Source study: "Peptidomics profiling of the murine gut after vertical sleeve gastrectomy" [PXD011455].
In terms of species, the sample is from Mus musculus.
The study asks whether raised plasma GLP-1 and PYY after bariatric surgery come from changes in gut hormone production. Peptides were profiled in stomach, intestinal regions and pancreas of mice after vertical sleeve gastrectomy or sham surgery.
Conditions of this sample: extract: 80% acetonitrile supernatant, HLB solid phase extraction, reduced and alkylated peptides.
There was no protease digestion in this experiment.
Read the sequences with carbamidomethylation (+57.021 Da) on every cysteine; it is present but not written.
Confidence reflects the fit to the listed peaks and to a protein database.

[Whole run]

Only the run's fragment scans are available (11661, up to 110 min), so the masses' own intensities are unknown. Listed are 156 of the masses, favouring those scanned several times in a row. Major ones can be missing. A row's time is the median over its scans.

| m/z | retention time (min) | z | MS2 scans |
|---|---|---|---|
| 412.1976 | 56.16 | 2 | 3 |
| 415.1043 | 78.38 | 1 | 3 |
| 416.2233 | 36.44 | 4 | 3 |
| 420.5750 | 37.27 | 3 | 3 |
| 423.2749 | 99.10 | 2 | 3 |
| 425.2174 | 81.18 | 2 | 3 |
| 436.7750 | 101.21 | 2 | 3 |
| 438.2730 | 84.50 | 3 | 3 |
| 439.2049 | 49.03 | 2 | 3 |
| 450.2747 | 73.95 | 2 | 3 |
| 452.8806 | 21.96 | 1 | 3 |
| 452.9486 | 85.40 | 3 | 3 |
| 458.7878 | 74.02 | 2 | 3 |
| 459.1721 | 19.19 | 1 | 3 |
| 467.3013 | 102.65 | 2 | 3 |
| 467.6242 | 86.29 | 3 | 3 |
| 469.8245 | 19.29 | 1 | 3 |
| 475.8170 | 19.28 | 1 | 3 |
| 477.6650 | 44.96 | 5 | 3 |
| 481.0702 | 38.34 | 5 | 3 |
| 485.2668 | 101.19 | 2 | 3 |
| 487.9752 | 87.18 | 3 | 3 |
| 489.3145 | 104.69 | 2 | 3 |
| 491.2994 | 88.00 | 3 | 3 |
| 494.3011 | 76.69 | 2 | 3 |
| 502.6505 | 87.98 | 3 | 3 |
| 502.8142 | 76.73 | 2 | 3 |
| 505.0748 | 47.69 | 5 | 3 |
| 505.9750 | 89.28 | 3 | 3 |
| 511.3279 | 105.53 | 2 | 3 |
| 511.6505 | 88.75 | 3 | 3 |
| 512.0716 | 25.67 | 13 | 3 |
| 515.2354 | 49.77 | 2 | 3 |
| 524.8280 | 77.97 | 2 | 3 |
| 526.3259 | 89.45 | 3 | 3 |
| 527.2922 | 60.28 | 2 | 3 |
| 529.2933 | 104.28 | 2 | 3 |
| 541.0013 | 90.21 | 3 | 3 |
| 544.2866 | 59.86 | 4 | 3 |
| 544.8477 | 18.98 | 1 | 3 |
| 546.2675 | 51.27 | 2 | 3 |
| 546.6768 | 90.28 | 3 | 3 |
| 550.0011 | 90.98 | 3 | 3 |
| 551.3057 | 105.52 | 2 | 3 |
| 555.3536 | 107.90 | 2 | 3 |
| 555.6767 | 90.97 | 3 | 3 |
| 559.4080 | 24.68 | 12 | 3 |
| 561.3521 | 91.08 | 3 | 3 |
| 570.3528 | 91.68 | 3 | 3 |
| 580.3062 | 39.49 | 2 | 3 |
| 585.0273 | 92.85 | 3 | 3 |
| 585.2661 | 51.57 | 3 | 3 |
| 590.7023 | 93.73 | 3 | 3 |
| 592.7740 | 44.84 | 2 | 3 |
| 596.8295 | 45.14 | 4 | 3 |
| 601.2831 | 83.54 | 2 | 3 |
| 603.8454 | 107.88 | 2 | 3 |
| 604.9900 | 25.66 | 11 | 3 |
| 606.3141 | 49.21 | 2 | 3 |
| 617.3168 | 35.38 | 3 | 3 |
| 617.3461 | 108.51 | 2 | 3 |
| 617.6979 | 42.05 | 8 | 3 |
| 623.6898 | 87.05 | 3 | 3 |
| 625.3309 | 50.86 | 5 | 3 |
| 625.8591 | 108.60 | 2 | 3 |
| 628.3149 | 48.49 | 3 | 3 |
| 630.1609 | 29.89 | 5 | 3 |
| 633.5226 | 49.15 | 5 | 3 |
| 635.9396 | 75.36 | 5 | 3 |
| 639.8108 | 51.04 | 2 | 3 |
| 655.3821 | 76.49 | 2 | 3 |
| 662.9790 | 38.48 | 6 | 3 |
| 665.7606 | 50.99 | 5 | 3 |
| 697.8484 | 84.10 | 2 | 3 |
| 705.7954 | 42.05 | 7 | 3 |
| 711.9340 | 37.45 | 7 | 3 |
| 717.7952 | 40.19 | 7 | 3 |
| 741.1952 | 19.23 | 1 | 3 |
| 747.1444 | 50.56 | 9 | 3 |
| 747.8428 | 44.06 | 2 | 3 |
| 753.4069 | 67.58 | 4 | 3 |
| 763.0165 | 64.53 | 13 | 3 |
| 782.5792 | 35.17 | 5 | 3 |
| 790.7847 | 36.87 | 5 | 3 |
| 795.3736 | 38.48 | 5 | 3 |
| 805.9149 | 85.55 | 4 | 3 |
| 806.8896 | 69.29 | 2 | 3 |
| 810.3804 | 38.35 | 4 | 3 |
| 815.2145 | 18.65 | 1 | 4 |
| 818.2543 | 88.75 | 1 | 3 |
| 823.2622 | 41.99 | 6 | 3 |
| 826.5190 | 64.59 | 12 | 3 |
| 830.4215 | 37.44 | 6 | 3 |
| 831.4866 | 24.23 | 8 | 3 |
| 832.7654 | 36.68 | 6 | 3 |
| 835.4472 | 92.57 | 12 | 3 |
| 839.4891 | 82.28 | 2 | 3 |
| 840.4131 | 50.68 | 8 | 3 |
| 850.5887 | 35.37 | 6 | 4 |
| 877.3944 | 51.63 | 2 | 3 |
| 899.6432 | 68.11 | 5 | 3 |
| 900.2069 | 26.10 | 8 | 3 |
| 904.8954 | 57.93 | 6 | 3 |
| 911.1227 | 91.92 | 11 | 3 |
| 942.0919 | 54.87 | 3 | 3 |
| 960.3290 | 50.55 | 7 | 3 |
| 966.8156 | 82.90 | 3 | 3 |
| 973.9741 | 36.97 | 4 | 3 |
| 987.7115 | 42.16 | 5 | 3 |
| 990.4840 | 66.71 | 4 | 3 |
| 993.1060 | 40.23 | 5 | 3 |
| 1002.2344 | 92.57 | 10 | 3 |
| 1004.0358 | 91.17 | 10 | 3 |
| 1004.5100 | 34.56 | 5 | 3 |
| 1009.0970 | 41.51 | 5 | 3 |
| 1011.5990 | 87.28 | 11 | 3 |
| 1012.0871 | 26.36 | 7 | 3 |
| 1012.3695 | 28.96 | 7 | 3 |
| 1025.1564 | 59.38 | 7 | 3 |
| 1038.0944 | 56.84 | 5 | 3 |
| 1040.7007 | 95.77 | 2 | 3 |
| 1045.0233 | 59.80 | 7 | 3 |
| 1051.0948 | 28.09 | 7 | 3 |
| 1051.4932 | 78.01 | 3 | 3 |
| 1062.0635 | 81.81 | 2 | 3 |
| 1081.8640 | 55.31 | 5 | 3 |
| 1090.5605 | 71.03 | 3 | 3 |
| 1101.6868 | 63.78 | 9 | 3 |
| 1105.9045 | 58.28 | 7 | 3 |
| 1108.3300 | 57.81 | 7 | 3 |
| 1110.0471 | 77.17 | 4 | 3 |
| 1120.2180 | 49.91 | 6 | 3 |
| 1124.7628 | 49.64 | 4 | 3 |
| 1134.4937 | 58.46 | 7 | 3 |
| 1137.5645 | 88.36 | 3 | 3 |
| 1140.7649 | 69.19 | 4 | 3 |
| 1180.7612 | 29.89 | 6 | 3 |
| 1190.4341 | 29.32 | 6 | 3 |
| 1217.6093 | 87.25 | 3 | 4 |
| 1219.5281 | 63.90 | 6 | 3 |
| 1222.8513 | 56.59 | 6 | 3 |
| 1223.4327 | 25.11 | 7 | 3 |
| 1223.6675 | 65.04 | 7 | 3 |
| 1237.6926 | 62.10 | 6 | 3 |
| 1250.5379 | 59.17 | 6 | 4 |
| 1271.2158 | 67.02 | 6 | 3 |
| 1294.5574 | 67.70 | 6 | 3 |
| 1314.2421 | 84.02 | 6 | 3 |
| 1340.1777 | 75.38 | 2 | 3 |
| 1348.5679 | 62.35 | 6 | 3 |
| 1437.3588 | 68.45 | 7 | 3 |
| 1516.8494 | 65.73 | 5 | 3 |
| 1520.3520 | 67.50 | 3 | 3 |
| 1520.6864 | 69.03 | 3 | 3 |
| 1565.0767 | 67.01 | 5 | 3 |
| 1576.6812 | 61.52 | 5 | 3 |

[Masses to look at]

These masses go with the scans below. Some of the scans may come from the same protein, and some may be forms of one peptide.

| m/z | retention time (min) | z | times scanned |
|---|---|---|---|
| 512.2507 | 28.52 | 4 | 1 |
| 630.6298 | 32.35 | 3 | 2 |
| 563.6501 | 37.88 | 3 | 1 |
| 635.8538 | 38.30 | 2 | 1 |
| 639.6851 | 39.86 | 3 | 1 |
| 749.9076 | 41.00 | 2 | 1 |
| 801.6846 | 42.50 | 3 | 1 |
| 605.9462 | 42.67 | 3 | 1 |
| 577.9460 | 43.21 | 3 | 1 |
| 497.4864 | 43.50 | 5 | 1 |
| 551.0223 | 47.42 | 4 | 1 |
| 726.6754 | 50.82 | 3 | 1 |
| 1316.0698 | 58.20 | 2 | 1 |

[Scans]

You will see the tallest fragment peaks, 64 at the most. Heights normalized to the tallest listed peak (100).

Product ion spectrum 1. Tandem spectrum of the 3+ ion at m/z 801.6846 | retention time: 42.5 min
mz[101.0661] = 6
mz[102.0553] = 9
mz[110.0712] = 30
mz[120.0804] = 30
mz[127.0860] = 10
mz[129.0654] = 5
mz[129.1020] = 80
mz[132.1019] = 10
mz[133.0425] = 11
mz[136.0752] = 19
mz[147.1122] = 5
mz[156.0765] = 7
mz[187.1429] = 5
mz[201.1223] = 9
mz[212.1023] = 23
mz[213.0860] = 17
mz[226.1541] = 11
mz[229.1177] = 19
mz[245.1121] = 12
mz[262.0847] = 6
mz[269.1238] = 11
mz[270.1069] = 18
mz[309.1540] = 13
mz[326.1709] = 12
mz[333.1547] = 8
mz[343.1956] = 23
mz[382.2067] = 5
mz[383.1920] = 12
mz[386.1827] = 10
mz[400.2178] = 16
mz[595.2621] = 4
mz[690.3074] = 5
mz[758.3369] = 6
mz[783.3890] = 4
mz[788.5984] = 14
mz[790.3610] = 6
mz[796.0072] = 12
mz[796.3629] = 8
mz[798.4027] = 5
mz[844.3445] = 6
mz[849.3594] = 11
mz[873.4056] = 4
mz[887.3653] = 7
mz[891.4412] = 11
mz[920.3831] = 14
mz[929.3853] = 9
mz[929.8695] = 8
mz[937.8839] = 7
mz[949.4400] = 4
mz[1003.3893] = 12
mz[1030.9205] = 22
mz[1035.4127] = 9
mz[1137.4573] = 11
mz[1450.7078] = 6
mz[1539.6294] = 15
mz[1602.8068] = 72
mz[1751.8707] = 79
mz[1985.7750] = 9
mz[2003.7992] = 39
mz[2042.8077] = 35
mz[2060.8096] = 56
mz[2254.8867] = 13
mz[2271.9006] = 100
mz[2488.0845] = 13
Suggested sequence: LDTCCKAADKDTCFSTEGPNL
Posterior probability: 90%
Matched peaks:
Imm-E: 102.0553
Imm-F: 120.0804
y1: 132.1019
Imm-C(cam): 133.0425
a2: 201.1223
int. PN: 212.1023
b2: 229.1177
int. TC: 262.0847
int. GPN: 269.1238
y3-NH3: 326.1709
y3: 343.1956
y4-H2O: 382.2067
y4-NH3: 383.1920
y4: 400.2178
b12 2+: 690.3074
prec-NH3 3+: 796.0072
b7: 849.3594
b15 2+: 887.3653
b8: 920.3831
b16-NH3 2+: 929.3853
b16 2+: 937.8839
b18 2+: 1030.9205
b9: 1035.4127
b13: 1539.6294
b17-H2O: 1985.7750
b17: 2003.7992
b18-H2O: 2042.8077
b18: 2060.8096
b20-NH3: 2254.8867
b20: 2271.9006

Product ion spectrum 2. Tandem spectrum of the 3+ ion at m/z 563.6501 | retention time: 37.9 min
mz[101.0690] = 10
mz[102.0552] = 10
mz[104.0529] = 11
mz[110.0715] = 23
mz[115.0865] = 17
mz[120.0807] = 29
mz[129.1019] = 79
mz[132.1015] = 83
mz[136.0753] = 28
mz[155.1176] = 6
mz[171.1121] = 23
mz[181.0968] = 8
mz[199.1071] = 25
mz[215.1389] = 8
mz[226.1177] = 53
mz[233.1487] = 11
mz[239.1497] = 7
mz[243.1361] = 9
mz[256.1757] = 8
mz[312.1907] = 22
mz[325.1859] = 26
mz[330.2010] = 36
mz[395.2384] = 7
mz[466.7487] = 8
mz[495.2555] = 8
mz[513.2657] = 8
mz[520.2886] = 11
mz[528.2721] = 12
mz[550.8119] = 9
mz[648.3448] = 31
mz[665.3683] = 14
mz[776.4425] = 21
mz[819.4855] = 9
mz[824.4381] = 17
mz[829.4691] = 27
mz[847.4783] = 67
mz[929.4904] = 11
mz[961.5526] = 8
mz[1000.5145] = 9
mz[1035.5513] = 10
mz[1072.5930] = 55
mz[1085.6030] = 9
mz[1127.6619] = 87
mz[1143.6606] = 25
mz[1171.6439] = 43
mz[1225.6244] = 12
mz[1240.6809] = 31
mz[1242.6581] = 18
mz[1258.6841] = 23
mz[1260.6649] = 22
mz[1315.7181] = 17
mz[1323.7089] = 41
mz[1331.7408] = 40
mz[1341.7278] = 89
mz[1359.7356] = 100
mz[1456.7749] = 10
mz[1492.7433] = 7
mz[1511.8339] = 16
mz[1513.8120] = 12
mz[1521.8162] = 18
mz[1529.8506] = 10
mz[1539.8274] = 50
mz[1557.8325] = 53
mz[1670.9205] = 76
Suggested sequence: VRYTQKAPQVSTPTL
Posterior probability: 99%
Matched peaks:
Imm-Q: 101.0690
b2-NH3 2+: 120.0807
y1: 132.1015
Imm-Y: 136.0753
int. TP-CO: 171.1121
int. TP-H2O: 181.0968
int. TP: 199.1071
y2-H2O: 215.1389
int. PQ: 226.1177
y2: 233.1487
b2-NH3: 239.1497
b2: 256.1757
y3-H2O: 312.1907
int. PQV: 325.1859
y3: 330.2010
int. PQVST: 513.2657
b4: 520.2886
b5: 648.3448
b6: 776.4425
a7: 819.4855
b7-H2O: 829.4691
b7: 847.4783
b9: 1072.5930
a10: 1143.6606
b10: 1171.6439
b11-H2O: 1240.6809
b11: 1258.6841
a12: 1331.7408
b12-H2O: 1341.7278
b12: 1359.7356
b13: 1456.7749
b14-H2O: 1539.8274
b14: 1557.8325

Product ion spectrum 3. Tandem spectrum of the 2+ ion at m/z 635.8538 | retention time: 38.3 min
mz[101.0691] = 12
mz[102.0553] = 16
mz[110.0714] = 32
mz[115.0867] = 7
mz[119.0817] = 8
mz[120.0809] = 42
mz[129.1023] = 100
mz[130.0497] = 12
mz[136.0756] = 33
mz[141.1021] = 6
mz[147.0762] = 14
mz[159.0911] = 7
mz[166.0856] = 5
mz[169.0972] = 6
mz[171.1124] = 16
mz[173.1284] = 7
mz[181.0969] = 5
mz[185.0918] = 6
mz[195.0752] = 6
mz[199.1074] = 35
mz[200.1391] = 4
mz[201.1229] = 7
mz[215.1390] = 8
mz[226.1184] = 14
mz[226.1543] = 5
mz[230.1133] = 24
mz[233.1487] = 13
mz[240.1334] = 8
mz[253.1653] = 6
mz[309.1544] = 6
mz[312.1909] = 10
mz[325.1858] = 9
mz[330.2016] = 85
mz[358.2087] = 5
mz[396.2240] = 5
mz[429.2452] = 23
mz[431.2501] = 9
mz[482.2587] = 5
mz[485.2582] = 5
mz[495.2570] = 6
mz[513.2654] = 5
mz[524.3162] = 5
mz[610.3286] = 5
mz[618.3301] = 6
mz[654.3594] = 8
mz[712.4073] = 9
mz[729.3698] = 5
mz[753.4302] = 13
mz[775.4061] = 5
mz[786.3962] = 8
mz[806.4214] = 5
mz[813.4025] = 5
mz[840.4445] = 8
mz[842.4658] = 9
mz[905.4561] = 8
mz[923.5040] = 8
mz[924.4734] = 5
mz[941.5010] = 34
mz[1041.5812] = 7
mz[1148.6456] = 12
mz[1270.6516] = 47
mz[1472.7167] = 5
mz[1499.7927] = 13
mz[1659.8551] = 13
Compared with scan 2, the neutral mass is about 418.24 Da lighter. Recurring here: scan 2's y2 and y3. Shifted by that mass: that scan's b5 to 230.1133 (b2 here), b6 to 358.2087 (b3 here), b7 to 429.2452 (b4 here), b9 to 654.3594 (b6 here), b11 to 840.4445 (b8 here).
Suggested sequence: TQKAPQVSTPTL
Posterior probability: 99%
Matched peaks:
y2-H2O: 215.1390
b2: 230.1133
y2: 233.1487
y3-H2O: 312.1909
int. PQV: 325.1858
y3: 330.2016
b3: 358.2087
int. APQV: 396.2240
b4: 429.2452
y4: 431.2501
int. PQVST: 513.2654
b6: 654.3594
b7: 753.4302
b8: 840.4445
y8: 842.4658
b9-H2O: 923.5040
b9-NH3: 924.4734
b9: 941.5010
y10: 1041.5812

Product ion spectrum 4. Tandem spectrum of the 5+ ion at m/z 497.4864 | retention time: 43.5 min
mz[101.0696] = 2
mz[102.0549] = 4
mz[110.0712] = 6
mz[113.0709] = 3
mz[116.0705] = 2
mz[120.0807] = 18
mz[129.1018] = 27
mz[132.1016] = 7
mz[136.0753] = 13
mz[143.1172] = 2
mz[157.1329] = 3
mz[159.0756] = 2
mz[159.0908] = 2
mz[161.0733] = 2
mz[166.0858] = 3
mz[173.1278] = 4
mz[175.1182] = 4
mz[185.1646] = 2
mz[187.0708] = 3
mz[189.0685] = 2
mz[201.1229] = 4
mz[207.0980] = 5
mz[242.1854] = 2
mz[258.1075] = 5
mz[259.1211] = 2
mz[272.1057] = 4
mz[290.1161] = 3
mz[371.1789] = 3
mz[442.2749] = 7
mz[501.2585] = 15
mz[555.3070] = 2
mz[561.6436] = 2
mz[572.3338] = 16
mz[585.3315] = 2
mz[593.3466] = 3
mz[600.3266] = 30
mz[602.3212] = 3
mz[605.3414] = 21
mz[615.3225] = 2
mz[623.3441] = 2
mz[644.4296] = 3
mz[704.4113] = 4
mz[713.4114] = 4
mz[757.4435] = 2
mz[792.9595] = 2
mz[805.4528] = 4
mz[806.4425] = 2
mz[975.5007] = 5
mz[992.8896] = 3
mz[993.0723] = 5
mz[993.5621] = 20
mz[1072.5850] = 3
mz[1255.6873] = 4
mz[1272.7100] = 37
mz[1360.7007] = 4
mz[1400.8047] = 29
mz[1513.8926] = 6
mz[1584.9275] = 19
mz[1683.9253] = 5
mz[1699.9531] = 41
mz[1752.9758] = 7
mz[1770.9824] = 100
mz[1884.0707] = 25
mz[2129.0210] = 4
Suggested sequence: VRMNVLADALKSINNAEKRGKR
Posterior probability: 99%
Matched peaks:
Imm-E: 102.0549
b2-NH3 2+: 120.0807
int. AD-CO: 159.0756
int. SI-CO: 173.1278
y1: 175.1182
int. AD: 187.0708
int. SI: 201.1229
int. LK: 242.1854
int. ADA: 258.1075
b4: 501.2585
a5: 572.3338
y10 2+: 593.3466
b5: 600.3266
y5: 644.4296
b6: 713.4114
y13 2+: 757.4435
y14 2+: 792.9595
y9: 1072.5850
y11-NH3: 1255.6873
y11: 1272.7100
y12: 1400.8047
y13: 1513.8926
y14: 1584.9275
y15: 1699.9531
y16-H2O: 1752.9758
y16: 1770.9824
y17: 1884.0707

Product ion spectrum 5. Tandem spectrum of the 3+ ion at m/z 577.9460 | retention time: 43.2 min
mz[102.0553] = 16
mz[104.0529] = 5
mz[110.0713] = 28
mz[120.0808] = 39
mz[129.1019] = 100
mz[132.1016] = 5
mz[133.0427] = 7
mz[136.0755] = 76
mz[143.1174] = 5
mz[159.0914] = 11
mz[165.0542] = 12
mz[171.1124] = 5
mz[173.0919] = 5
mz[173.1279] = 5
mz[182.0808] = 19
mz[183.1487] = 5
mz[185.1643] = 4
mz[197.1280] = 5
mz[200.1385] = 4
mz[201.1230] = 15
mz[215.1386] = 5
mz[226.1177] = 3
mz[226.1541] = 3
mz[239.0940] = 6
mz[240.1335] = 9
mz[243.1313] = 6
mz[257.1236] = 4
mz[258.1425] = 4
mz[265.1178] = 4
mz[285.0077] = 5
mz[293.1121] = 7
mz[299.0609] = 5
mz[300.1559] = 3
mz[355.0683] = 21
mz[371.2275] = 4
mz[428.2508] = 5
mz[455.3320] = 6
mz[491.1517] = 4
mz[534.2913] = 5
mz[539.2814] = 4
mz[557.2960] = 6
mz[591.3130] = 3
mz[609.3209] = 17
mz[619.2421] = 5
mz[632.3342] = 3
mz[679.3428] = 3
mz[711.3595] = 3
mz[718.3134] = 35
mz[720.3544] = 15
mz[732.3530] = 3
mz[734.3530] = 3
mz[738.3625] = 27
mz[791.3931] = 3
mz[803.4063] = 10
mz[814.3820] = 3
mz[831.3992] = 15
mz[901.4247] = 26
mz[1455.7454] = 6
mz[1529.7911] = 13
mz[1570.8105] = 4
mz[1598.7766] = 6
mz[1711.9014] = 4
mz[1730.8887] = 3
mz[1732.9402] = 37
Suggested sequence: VKTNCDLYEKLGEY
Posterior probability: 90%
Matched peaks:
Imm-E: 102.0553
Imm-C(cam): 133.0427
Imm-Y: 136.0755
y1: 182.0808
y2-H2O: 293.1121
int. LGE: 300.1559
int. EKL: 371.2275
int. EKLG: 428.2508
int. TNCD: 491.1517
int. LYEK: 534.2913
y5-H2O: 591.3130
y5: 609.3209
b12 2+: 711.3595
b6: 718.3134
y6-H2O: 720.3544
y6: 738.3625
a7: 803.4063
b7: 831.3992
y7: 901.4247

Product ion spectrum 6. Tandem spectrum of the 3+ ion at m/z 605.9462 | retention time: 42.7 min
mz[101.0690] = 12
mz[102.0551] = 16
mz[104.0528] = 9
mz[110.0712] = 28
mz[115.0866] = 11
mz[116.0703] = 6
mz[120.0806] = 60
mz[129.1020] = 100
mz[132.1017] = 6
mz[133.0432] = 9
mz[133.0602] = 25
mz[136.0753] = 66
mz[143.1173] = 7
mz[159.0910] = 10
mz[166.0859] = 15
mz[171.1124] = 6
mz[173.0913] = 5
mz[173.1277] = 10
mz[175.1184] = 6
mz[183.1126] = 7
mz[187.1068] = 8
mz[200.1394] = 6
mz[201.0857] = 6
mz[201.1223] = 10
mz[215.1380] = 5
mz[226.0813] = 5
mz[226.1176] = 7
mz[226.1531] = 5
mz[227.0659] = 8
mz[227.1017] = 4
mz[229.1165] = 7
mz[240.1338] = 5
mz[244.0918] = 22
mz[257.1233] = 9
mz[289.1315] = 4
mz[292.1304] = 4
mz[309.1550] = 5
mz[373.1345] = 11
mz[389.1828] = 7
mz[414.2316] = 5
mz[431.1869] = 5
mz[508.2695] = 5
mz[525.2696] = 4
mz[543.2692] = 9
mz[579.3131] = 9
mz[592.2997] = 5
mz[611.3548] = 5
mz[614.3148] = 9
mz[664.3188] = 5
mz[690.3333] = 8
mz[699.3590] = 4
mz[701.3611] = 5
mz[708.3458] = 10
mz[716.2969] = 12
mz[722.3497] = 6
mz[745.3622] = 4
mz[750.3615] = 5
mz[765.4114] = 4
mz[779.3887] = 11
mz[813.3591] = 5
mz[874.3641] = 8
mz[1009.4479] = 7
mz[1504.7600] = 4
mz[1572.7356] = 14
Suggested sequence: DQEVCKNYAEAKDVF
Posterior probability: 99%
Matched peaks:
Imm-E: 102.0551
Imm-F: 120.0806
Imm-C(cam): 133.0432
Imm-Y: 136.0753
y1: 166.0859
b2-H2O: 226.0813
b2-NH3: 227.0659
b2: 244.0918
b3: 373.1345
int. AKDV: 414.2316
y4: 508.2695
y5: 579.3131
y6-H2O: 690.3333
y6: 708.3458
y12 2+: 722.3497
y7: 779.3887
b7: 874.3641
y13: 1572.7356

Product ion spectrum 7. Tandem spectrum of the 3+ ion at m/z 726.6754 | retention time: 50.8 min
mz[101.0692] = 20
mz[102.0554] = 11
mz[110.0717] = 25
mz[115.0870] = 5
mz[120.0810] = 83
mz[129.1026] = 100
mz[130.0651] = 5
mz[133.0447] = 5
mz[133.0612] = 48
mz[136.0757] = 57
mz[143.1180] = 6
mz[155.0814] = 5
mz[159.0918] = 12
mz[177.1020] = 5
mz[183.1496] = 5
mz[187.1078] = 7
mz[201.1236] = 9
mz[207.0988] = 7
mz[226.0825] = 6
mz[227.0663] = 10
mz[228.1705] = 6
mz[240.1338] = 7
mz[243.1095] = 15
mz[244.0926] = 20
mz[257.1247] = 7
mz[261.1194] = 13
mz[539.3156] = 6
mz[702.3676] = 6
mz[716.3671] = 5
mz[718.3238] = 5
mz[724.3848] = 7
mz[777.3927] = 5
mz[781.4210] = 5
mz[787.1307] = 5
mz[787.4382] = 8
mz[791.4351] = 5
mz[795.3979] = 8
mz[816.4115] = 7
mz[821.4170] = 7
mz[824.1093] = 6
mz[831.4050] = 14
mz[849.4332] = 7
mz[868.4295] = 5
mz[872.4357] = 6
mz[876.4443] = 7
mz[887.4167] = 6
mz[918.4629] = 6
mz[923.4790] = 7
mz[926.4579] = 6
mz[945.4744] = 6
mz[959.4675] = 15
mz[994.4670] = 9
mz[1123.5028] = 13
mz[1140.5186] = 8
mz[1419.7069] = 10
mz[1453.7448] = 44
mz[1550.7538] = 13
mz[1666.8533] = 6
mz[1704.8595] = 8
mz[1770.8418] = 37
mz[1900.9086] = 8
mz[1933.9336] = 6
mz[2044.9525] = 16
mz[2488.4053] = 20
Suggested sequence: VKTNCDLYEKLGEYGFQN
Posterior probability: 98%
Matched peaks:
Imm-E: 102.0554
Imm-F: 120.0810
Imm-C(cam): 133.0447
y1: 133.0612
Imm-Y: 136.0757
b2: 228.1705
y2-H2O: 243.1095
y2-NH3: 244.0926
y2: 261.1194
b6: 718.3238
b7: 831.4050
b16 2+: 959.4675
b8: 994.4670
b9: 1123.5028
b13: 1550.7538
b15: 1770.8418

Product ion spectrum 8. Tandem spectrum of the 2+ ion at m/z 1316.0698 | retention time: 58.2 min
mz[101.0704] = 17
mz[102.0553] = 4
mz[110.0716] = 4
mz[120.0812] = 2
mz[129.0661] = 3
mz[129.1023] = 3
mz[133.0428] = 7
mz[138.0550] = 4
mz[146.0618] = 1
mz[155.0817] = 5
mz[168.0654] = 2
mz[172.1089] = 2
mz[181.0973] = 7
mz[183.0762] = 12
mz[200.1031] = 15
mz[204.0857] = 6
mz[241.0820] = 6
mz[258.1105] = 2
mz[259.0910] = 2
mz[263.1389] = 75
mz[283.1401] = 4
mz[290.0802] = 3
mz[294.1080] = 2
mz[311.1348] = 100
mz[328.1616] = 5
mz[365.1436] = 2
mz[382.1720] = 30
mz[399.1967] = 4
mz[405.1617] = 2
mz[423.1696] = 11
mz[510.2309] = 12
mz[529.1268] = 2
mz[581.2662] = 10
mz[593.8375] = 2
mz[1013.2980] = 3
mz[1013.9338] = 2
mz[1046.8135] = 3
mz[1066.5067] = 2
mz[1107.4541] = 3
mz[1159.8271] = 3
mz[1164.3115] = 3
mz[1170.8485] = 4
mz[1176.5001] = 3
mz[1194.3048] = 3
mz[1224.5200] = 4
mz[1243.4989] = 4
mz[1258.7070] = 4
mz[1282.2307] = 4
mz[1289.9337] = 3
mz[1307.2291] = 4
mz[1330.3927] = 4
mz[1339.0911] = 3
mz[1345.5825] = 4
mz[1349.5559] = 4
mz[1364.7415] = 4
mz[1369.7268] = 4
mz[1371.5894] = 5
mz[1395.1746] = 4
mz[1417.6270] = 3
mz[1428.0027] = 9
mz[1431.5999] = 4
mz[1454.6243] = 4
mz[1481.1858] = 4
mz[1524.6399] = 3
Suggested sequence: not identified

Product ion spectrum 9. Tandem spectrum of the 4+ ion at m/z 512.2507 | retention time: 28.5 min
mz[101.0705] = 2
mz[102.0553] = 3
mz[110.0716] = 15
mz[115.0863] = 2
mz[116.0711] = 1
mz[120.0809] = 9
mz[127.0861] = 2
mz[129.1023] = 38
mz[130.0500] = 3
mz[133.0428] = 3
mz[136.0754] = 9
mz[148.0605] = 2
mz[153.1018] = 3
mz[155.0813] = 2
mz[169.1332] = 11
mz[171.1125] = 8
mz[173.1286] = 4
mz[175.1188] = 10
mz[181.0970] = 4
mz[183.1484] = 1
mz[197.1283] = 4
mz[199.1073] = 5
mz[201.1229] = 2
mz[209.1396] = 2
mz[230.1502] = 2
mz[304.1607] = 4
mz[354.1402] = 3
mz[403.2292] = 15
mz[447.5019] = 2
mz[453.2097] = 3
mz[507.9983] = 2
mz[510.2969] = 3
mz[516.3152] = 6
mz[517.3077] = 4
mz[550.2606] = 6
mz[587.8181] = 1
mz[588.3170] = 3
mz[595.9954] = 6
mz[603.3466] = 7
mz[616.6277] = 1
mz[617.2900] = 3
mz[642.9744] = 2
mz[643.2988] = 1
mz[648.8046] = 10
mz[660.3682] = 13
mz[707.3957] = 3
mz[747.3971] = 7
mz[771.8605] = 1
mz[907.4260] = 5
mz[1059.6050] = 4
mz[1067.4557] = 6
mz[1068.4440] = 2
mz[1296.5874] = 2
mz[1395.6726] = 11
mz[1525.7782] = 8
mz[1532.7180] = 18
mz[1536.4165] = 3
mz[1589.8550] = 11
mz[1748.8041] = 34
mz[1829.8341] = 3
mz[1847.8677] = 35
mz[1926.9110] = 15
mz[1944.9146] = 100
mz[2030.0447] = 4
Suggested sequence: TPVSEHVTKCCSGSLVER
Posterior probability: 99%
Matched peaks:
Imm-E: 102.0553
Imm-H: 110.0716
Imm-C(cam): 133.0428
int. PV-CO: 169.1332
a2: 171.1125
int. VT-CO: 173.1286
y1: 175.1188
b2-H2O: 181.0970
int. PV: 197.1283
b2: 199.1073
int. VT: 201.1229
int. TK: 230.1502
y2: 304.1607
int. SEH: 354.1402
y3: 403.2292
int. VSEH: 453.2097
prec-NH3 4+: 507.9983
y4: 516.3152
int. PVSEH: 550.2606
y5: 603.3466
y16 3+: 616.6277
y11 2+: 648.8046
y6: 660.3682
y7: 747.3971
y8: 907.4260
y9: 1067.4557
y11: 1296.5874
y12: 1395.6726
y13: 1532.7180
y15: 1748.8041
y16: 1847.8677
y17-H2O: 1926.9110
y17: 1944.9146

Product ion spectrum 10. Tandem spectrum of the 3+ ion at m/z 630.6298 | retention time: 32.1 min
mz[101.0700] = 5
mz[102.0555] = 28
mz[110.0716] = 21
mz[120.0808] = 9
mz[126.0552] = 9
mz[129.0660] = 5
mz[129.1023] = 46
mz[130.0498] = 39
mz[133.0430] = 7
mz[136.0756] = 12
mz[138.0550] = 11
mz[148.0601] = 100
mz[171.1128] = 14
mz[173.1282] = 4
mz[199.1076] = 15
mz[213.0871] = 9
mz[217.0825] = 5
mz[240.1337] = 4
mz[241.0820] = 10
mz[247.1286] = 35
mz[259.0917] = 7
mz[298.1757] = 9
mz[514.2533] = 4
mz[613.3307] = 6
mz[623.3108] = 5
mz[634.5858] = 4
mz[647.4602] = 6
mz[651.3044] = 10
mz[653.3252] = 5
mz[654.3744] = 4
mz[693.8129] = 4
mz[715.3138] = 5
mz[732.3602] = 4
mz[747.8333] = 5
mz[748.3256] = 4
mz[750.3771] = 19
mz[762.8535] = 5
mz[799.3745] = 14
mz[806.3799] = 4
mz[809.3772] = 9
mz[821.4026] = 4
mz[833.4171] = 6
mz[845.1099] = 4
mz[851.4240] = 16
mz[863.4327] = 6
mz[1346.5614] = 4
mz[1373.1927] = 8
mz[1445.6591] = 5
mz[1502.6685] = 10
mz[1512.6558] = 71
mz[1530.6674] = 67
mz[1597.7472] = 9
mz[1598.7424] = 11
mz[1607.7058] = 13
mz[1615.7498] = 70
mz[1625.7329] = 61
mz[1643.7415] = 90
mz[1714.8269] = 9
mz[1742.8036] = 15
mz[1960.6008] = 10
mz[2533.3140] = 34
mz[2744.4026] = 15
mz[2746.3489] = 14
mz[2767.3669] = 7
Compared with scan 9, the neutral mass is about 156.11 Da lighter. Shared peaks include scan 9's b2. Moved by the same mass: scan 9's y2 to 148.0601 (y1 here), y3 to 247.1286 (y2 here).
Suggested sequence: TPVSEHVTKCCSGSLVE
Posterior probability: 99%
Matched peaks:
Imm-E: 102.0555
Imm-H: 110.0716
y1-H2O: 130.0498
Imm-C(cam): 133.0430
y1: 148.0601
a2: 171.1128
b2: 199.1076
int. SE: 217.0825
y2: 247.1286
b3: 298.1757
b5: 514.2533
a6: 623.3108
b6: 651.3044
b12 2+: 693.8129
b7-H2O: 732.3602
b7: 750.3771
b8-H2O: 833.4171
b8: 851.4240
a14: 1502.6685
b14-H2O: 1512.6558
b14: 1530.6674
a15: 1615.7498
b15-H2O: 1625.7329
b15: 1643.7415
a16: 1714.8269
b16: 1742.8036

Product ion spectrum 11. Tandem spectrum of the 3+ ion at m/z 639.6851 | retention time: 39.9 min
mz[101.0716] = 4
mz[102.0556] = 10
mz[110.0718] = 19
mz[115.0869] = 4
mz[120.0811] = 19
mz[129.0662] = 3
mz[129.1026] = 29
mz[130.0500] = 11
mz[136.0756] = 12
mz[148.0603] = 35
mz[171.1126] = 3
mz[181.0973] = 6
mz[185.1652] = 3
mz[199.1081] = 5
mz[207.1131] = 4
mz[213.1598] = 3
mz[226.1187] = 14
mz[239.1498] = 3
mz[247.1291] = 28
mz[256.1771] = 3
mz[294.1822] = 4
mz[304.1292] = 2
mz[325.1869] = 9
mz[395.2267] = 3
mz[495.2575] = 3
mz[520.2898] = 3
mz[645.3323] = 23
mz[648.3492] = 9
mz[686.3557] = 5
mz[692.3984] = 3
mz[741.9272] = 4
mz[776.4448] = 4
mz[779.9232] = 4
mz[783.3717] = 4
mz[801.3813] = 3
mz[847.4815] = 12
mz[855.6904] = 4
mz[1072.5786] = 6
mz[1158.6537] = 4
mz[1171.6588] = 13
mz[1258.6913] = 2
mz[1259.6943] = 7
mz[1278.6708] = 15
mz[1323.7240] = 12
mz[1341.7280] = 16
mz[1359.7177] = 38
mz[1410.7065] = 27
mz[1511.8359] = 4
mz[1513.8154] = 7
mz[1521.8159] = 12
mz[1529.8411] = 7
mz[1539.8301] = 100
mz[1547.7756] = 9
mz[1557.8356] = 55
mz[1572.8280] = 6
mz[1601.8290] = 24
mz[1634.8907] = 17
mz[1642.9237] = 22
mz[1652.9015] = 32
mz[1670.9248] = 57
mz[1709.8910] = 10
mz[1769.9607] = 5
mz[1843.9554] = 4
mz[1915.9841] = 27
Relative to scan 2, the neutral mass is about 228.11 Da heavier. The peaks in common include scan 2's b5, b6, b7, b9, b10, b11, b12 and b14.
Suggested sequence: VRYTQKAPQVSTPTLVE
Posterior probability: 99%
Matched peaks:
Imm-Q: 101.0716
Imm-E: 102.0556
b2-NH3 2+: 120.0811
y1-H2O: 130.0500
Imm-Y: 136.0756
y1: 148.0603
int. TP-CO: 171.1126
int. TP-H2O: 181.0973
int. LV-CO: 185.1652
int. TP: 199.1081
int. LV: 213.1598
int. PQ: 226.1187
b2-NH3: 239.1498
y2: 247.1291
b2: 256.1771
int. PQV: 325.1869
b4: 520.2898
b5: 648.3492
b6: 776.4448
b7: 847.4815
b9: 1072.5786
b10: 1171.6588
b11: 1258.6913
b12-H2O: 1341.7280
b12: 1359.7177
a14: 1529.8411
b14-H2O: 1539.8301
b14: 1557.8356
a15: 1642.9237
b15-H2O: 1652.9015
b15: 1670.9248

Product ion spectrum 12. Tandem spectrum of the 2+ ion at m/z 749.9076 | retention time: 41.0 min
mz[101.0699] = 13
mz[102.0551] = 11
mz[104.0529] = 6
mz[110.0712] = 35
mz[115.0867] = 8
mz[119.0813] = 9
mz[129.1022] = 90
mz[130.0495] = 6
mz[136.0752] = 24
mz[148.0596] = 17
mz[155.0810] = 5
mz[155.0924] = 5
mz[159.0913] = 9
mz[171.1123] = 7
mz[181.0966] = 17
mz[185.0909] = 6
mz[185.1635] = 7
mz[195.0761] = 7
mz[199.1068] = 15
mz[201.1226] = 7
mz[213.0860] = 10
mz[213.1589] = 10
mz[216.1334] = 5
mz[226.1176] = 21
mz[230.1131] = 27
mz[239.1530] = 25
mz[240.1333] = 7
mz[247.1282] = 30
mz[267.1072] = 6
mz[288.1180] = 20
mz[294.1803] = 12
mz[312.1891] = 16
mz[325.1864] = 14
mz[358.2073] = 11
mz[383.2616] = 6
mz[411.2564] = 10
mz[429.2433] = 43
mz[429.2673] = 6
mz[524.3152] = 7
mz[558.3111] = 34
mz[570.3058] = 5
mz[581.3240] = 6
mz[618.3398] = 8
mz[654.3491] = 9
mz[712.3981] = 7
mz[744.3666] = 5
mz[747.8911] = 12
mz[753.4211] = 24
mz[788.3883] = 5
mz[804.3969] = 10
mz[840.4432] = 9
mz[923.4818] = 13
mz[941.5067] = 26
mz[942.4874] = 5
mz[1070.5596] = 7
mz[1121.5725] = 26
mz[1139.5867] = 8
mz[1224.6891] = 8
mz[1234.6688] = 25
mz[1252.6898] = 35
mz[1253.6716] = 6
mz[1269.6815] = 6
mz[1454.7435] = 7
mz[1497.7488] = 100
Against scan 3, this peptide measures about 228.11 Da heavier. Shared peaks include scan 3's b2, b3, b4, b6, b7, b8 and b9. Moved by the same mass: that scan's y3 to 558.3111 (y5 here), y8 to 1070.5596 (y10 here), y10 to 1269.6815 (y12 here).
Suggested sequence: TQKAPQVSTPTLVE
Posterior probability: 99%
Matched peaks:
Imm-Q: 101.0699
Imm-E: 102.0551
y1-H2O: 130.0495
y1: 148.0596
b2-NH3: 213.0860
b2: 230.1131
y2: 247.1282
int. PTL-H2O: 294.1803
int. PTL: 312.1891
int. PQV: 325.1864
b3: 358.2073
int. PTLV: 411.2564
b4: 429.2433
y5: 558.3111
b11 2+: 570.3058
b12-NH3 2+: 618.3398
b6: 654.3491
b7: 753.4211
b8: 840.4432
b9-H2O: 923.4818
b9: 941.5067
y10: 1070.5596
b11-H2O: 1121.5725
b11: 1139.5867
a12: 1224.6891
b12-H2O: 1234.6688
b12: 1252.6898
y12: 1269.6815

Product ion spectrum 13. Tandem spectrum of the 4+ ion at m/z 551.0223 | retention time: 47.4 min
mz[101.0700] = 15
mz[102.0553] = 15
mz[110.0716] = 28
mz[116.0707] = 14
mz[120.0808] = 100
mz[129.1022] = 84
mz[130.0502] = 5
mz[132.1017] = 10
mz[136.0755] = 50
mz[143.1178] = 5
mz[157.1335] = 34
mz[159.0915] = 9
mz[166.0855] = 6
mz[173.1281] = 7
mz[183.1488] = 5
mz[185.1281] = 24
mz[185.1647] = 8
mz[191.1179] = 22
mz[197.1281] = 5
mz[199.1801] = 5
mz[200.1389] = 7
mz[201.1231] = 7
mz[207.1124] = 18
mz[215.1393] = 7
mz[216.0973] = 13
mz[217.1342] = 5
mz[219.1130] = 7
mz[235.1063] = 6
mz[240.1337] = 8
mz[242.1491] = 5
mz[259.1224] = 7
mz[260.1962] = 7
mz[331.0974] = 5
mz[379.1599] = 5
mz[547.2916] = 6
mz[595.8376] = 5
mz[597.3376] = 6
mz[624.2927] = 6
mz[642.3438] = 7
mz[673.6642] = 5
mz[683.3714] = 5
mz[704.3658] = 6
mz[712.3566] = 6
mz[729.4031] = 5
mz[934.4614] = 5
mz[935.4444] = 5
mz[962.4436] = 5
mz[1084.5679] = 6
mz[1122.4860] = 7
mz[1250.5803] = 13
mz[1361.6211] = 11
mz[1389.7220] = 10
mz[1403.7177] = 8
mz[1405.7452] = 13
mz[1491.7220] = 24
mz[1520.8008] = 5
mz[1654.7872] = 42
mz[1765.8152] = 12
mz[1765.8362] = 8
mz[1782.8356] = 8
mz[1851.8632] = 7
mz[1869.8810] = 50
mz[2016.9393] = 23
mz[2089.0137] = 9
Suggested sequence: IAFSQYLQKCSYDEHAKL
Posterior probability: 99%
Matched peaks:
Imm-Q: 101.0700
Imm-E: 102.0553
Imm-H: 110.0716
Imm-F: 120.0808
y1: 132.1017
Imm-Y: 136.0755
a2: 157.1335
b2: 185.1281
int. AF-CO: 191.1179
int. AK: 200.1389
int. FS-CO: 207.1124
int. SQ: 216.0973
int. AF: 219.1130
int. FS: 235.1063
int. LQ: 242.1491
y2: 260.1962
int. SQY: 379.1599
b5: 547.2916
y5: 597.3376
b15 3+: 624.2927
y6: 712.3566
b8-NH3: 934.4614
y15 2+: 935.4444
y8: 962.4436
y9: 1122.4860
y10: 1250.5803
y11-NH3: 1361.6211
y12: 1491.7220
y13: 1654.7872
y14-NH3: 1765.8152
y14: 1782.8356
y15-H2O: 1851.8632
y15: 1869.8810
y16: 2016.9393

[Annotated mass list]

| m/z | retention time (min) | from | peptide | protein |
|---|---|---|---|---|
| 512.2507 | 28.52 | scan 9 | TPVSEHVTKCCSGSLVER | Alb |
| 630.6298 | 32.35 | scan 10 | TPVSEHVTKCCSGSLVE | Alb |
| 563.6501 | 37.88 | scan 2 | VRYTQKAPQVSTPTL | Alb |
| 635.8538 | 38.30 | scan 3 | TQKAPQVSTPTL | Alb |
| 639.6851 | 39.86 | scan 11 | VRYTQKAPQVSTPTLVE | Alb |
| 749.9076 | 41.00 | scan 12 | TQKAPQVSTPTLVE | Alb |
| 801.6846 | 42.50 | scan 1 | LDTCCKAADKDTCFSTEGPNL | Alb |
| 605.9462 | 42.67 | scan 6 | DQEVCKNYAEAKDVF | Alb |
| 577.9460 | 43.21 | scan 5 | VKTNCDLYEKLGEY | Alb |
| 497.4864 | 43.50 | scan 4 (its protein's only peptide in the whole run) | VRMNVLADALKSINNAEKRGKR | Rps15a (rests on one peptide) |
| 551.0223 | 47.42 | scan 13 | IAFSQYLQKCSYDEHAKL | Alb |
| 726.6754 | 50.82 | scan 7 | VKTNCDLYEKLGEYGFQN | Alb |
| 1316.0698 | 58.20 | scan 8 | not assigned | - |

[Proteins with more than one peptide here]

- Scans 1, 2, 3, 5, 6, 7, 9, 10, 11, 12 and 13: 11 peptides of Albumin (Alb, P07724). These scans cover residues 49-66, 336-350, 412-429, 433-449, 491-508 and 579-599 of its 608 residues.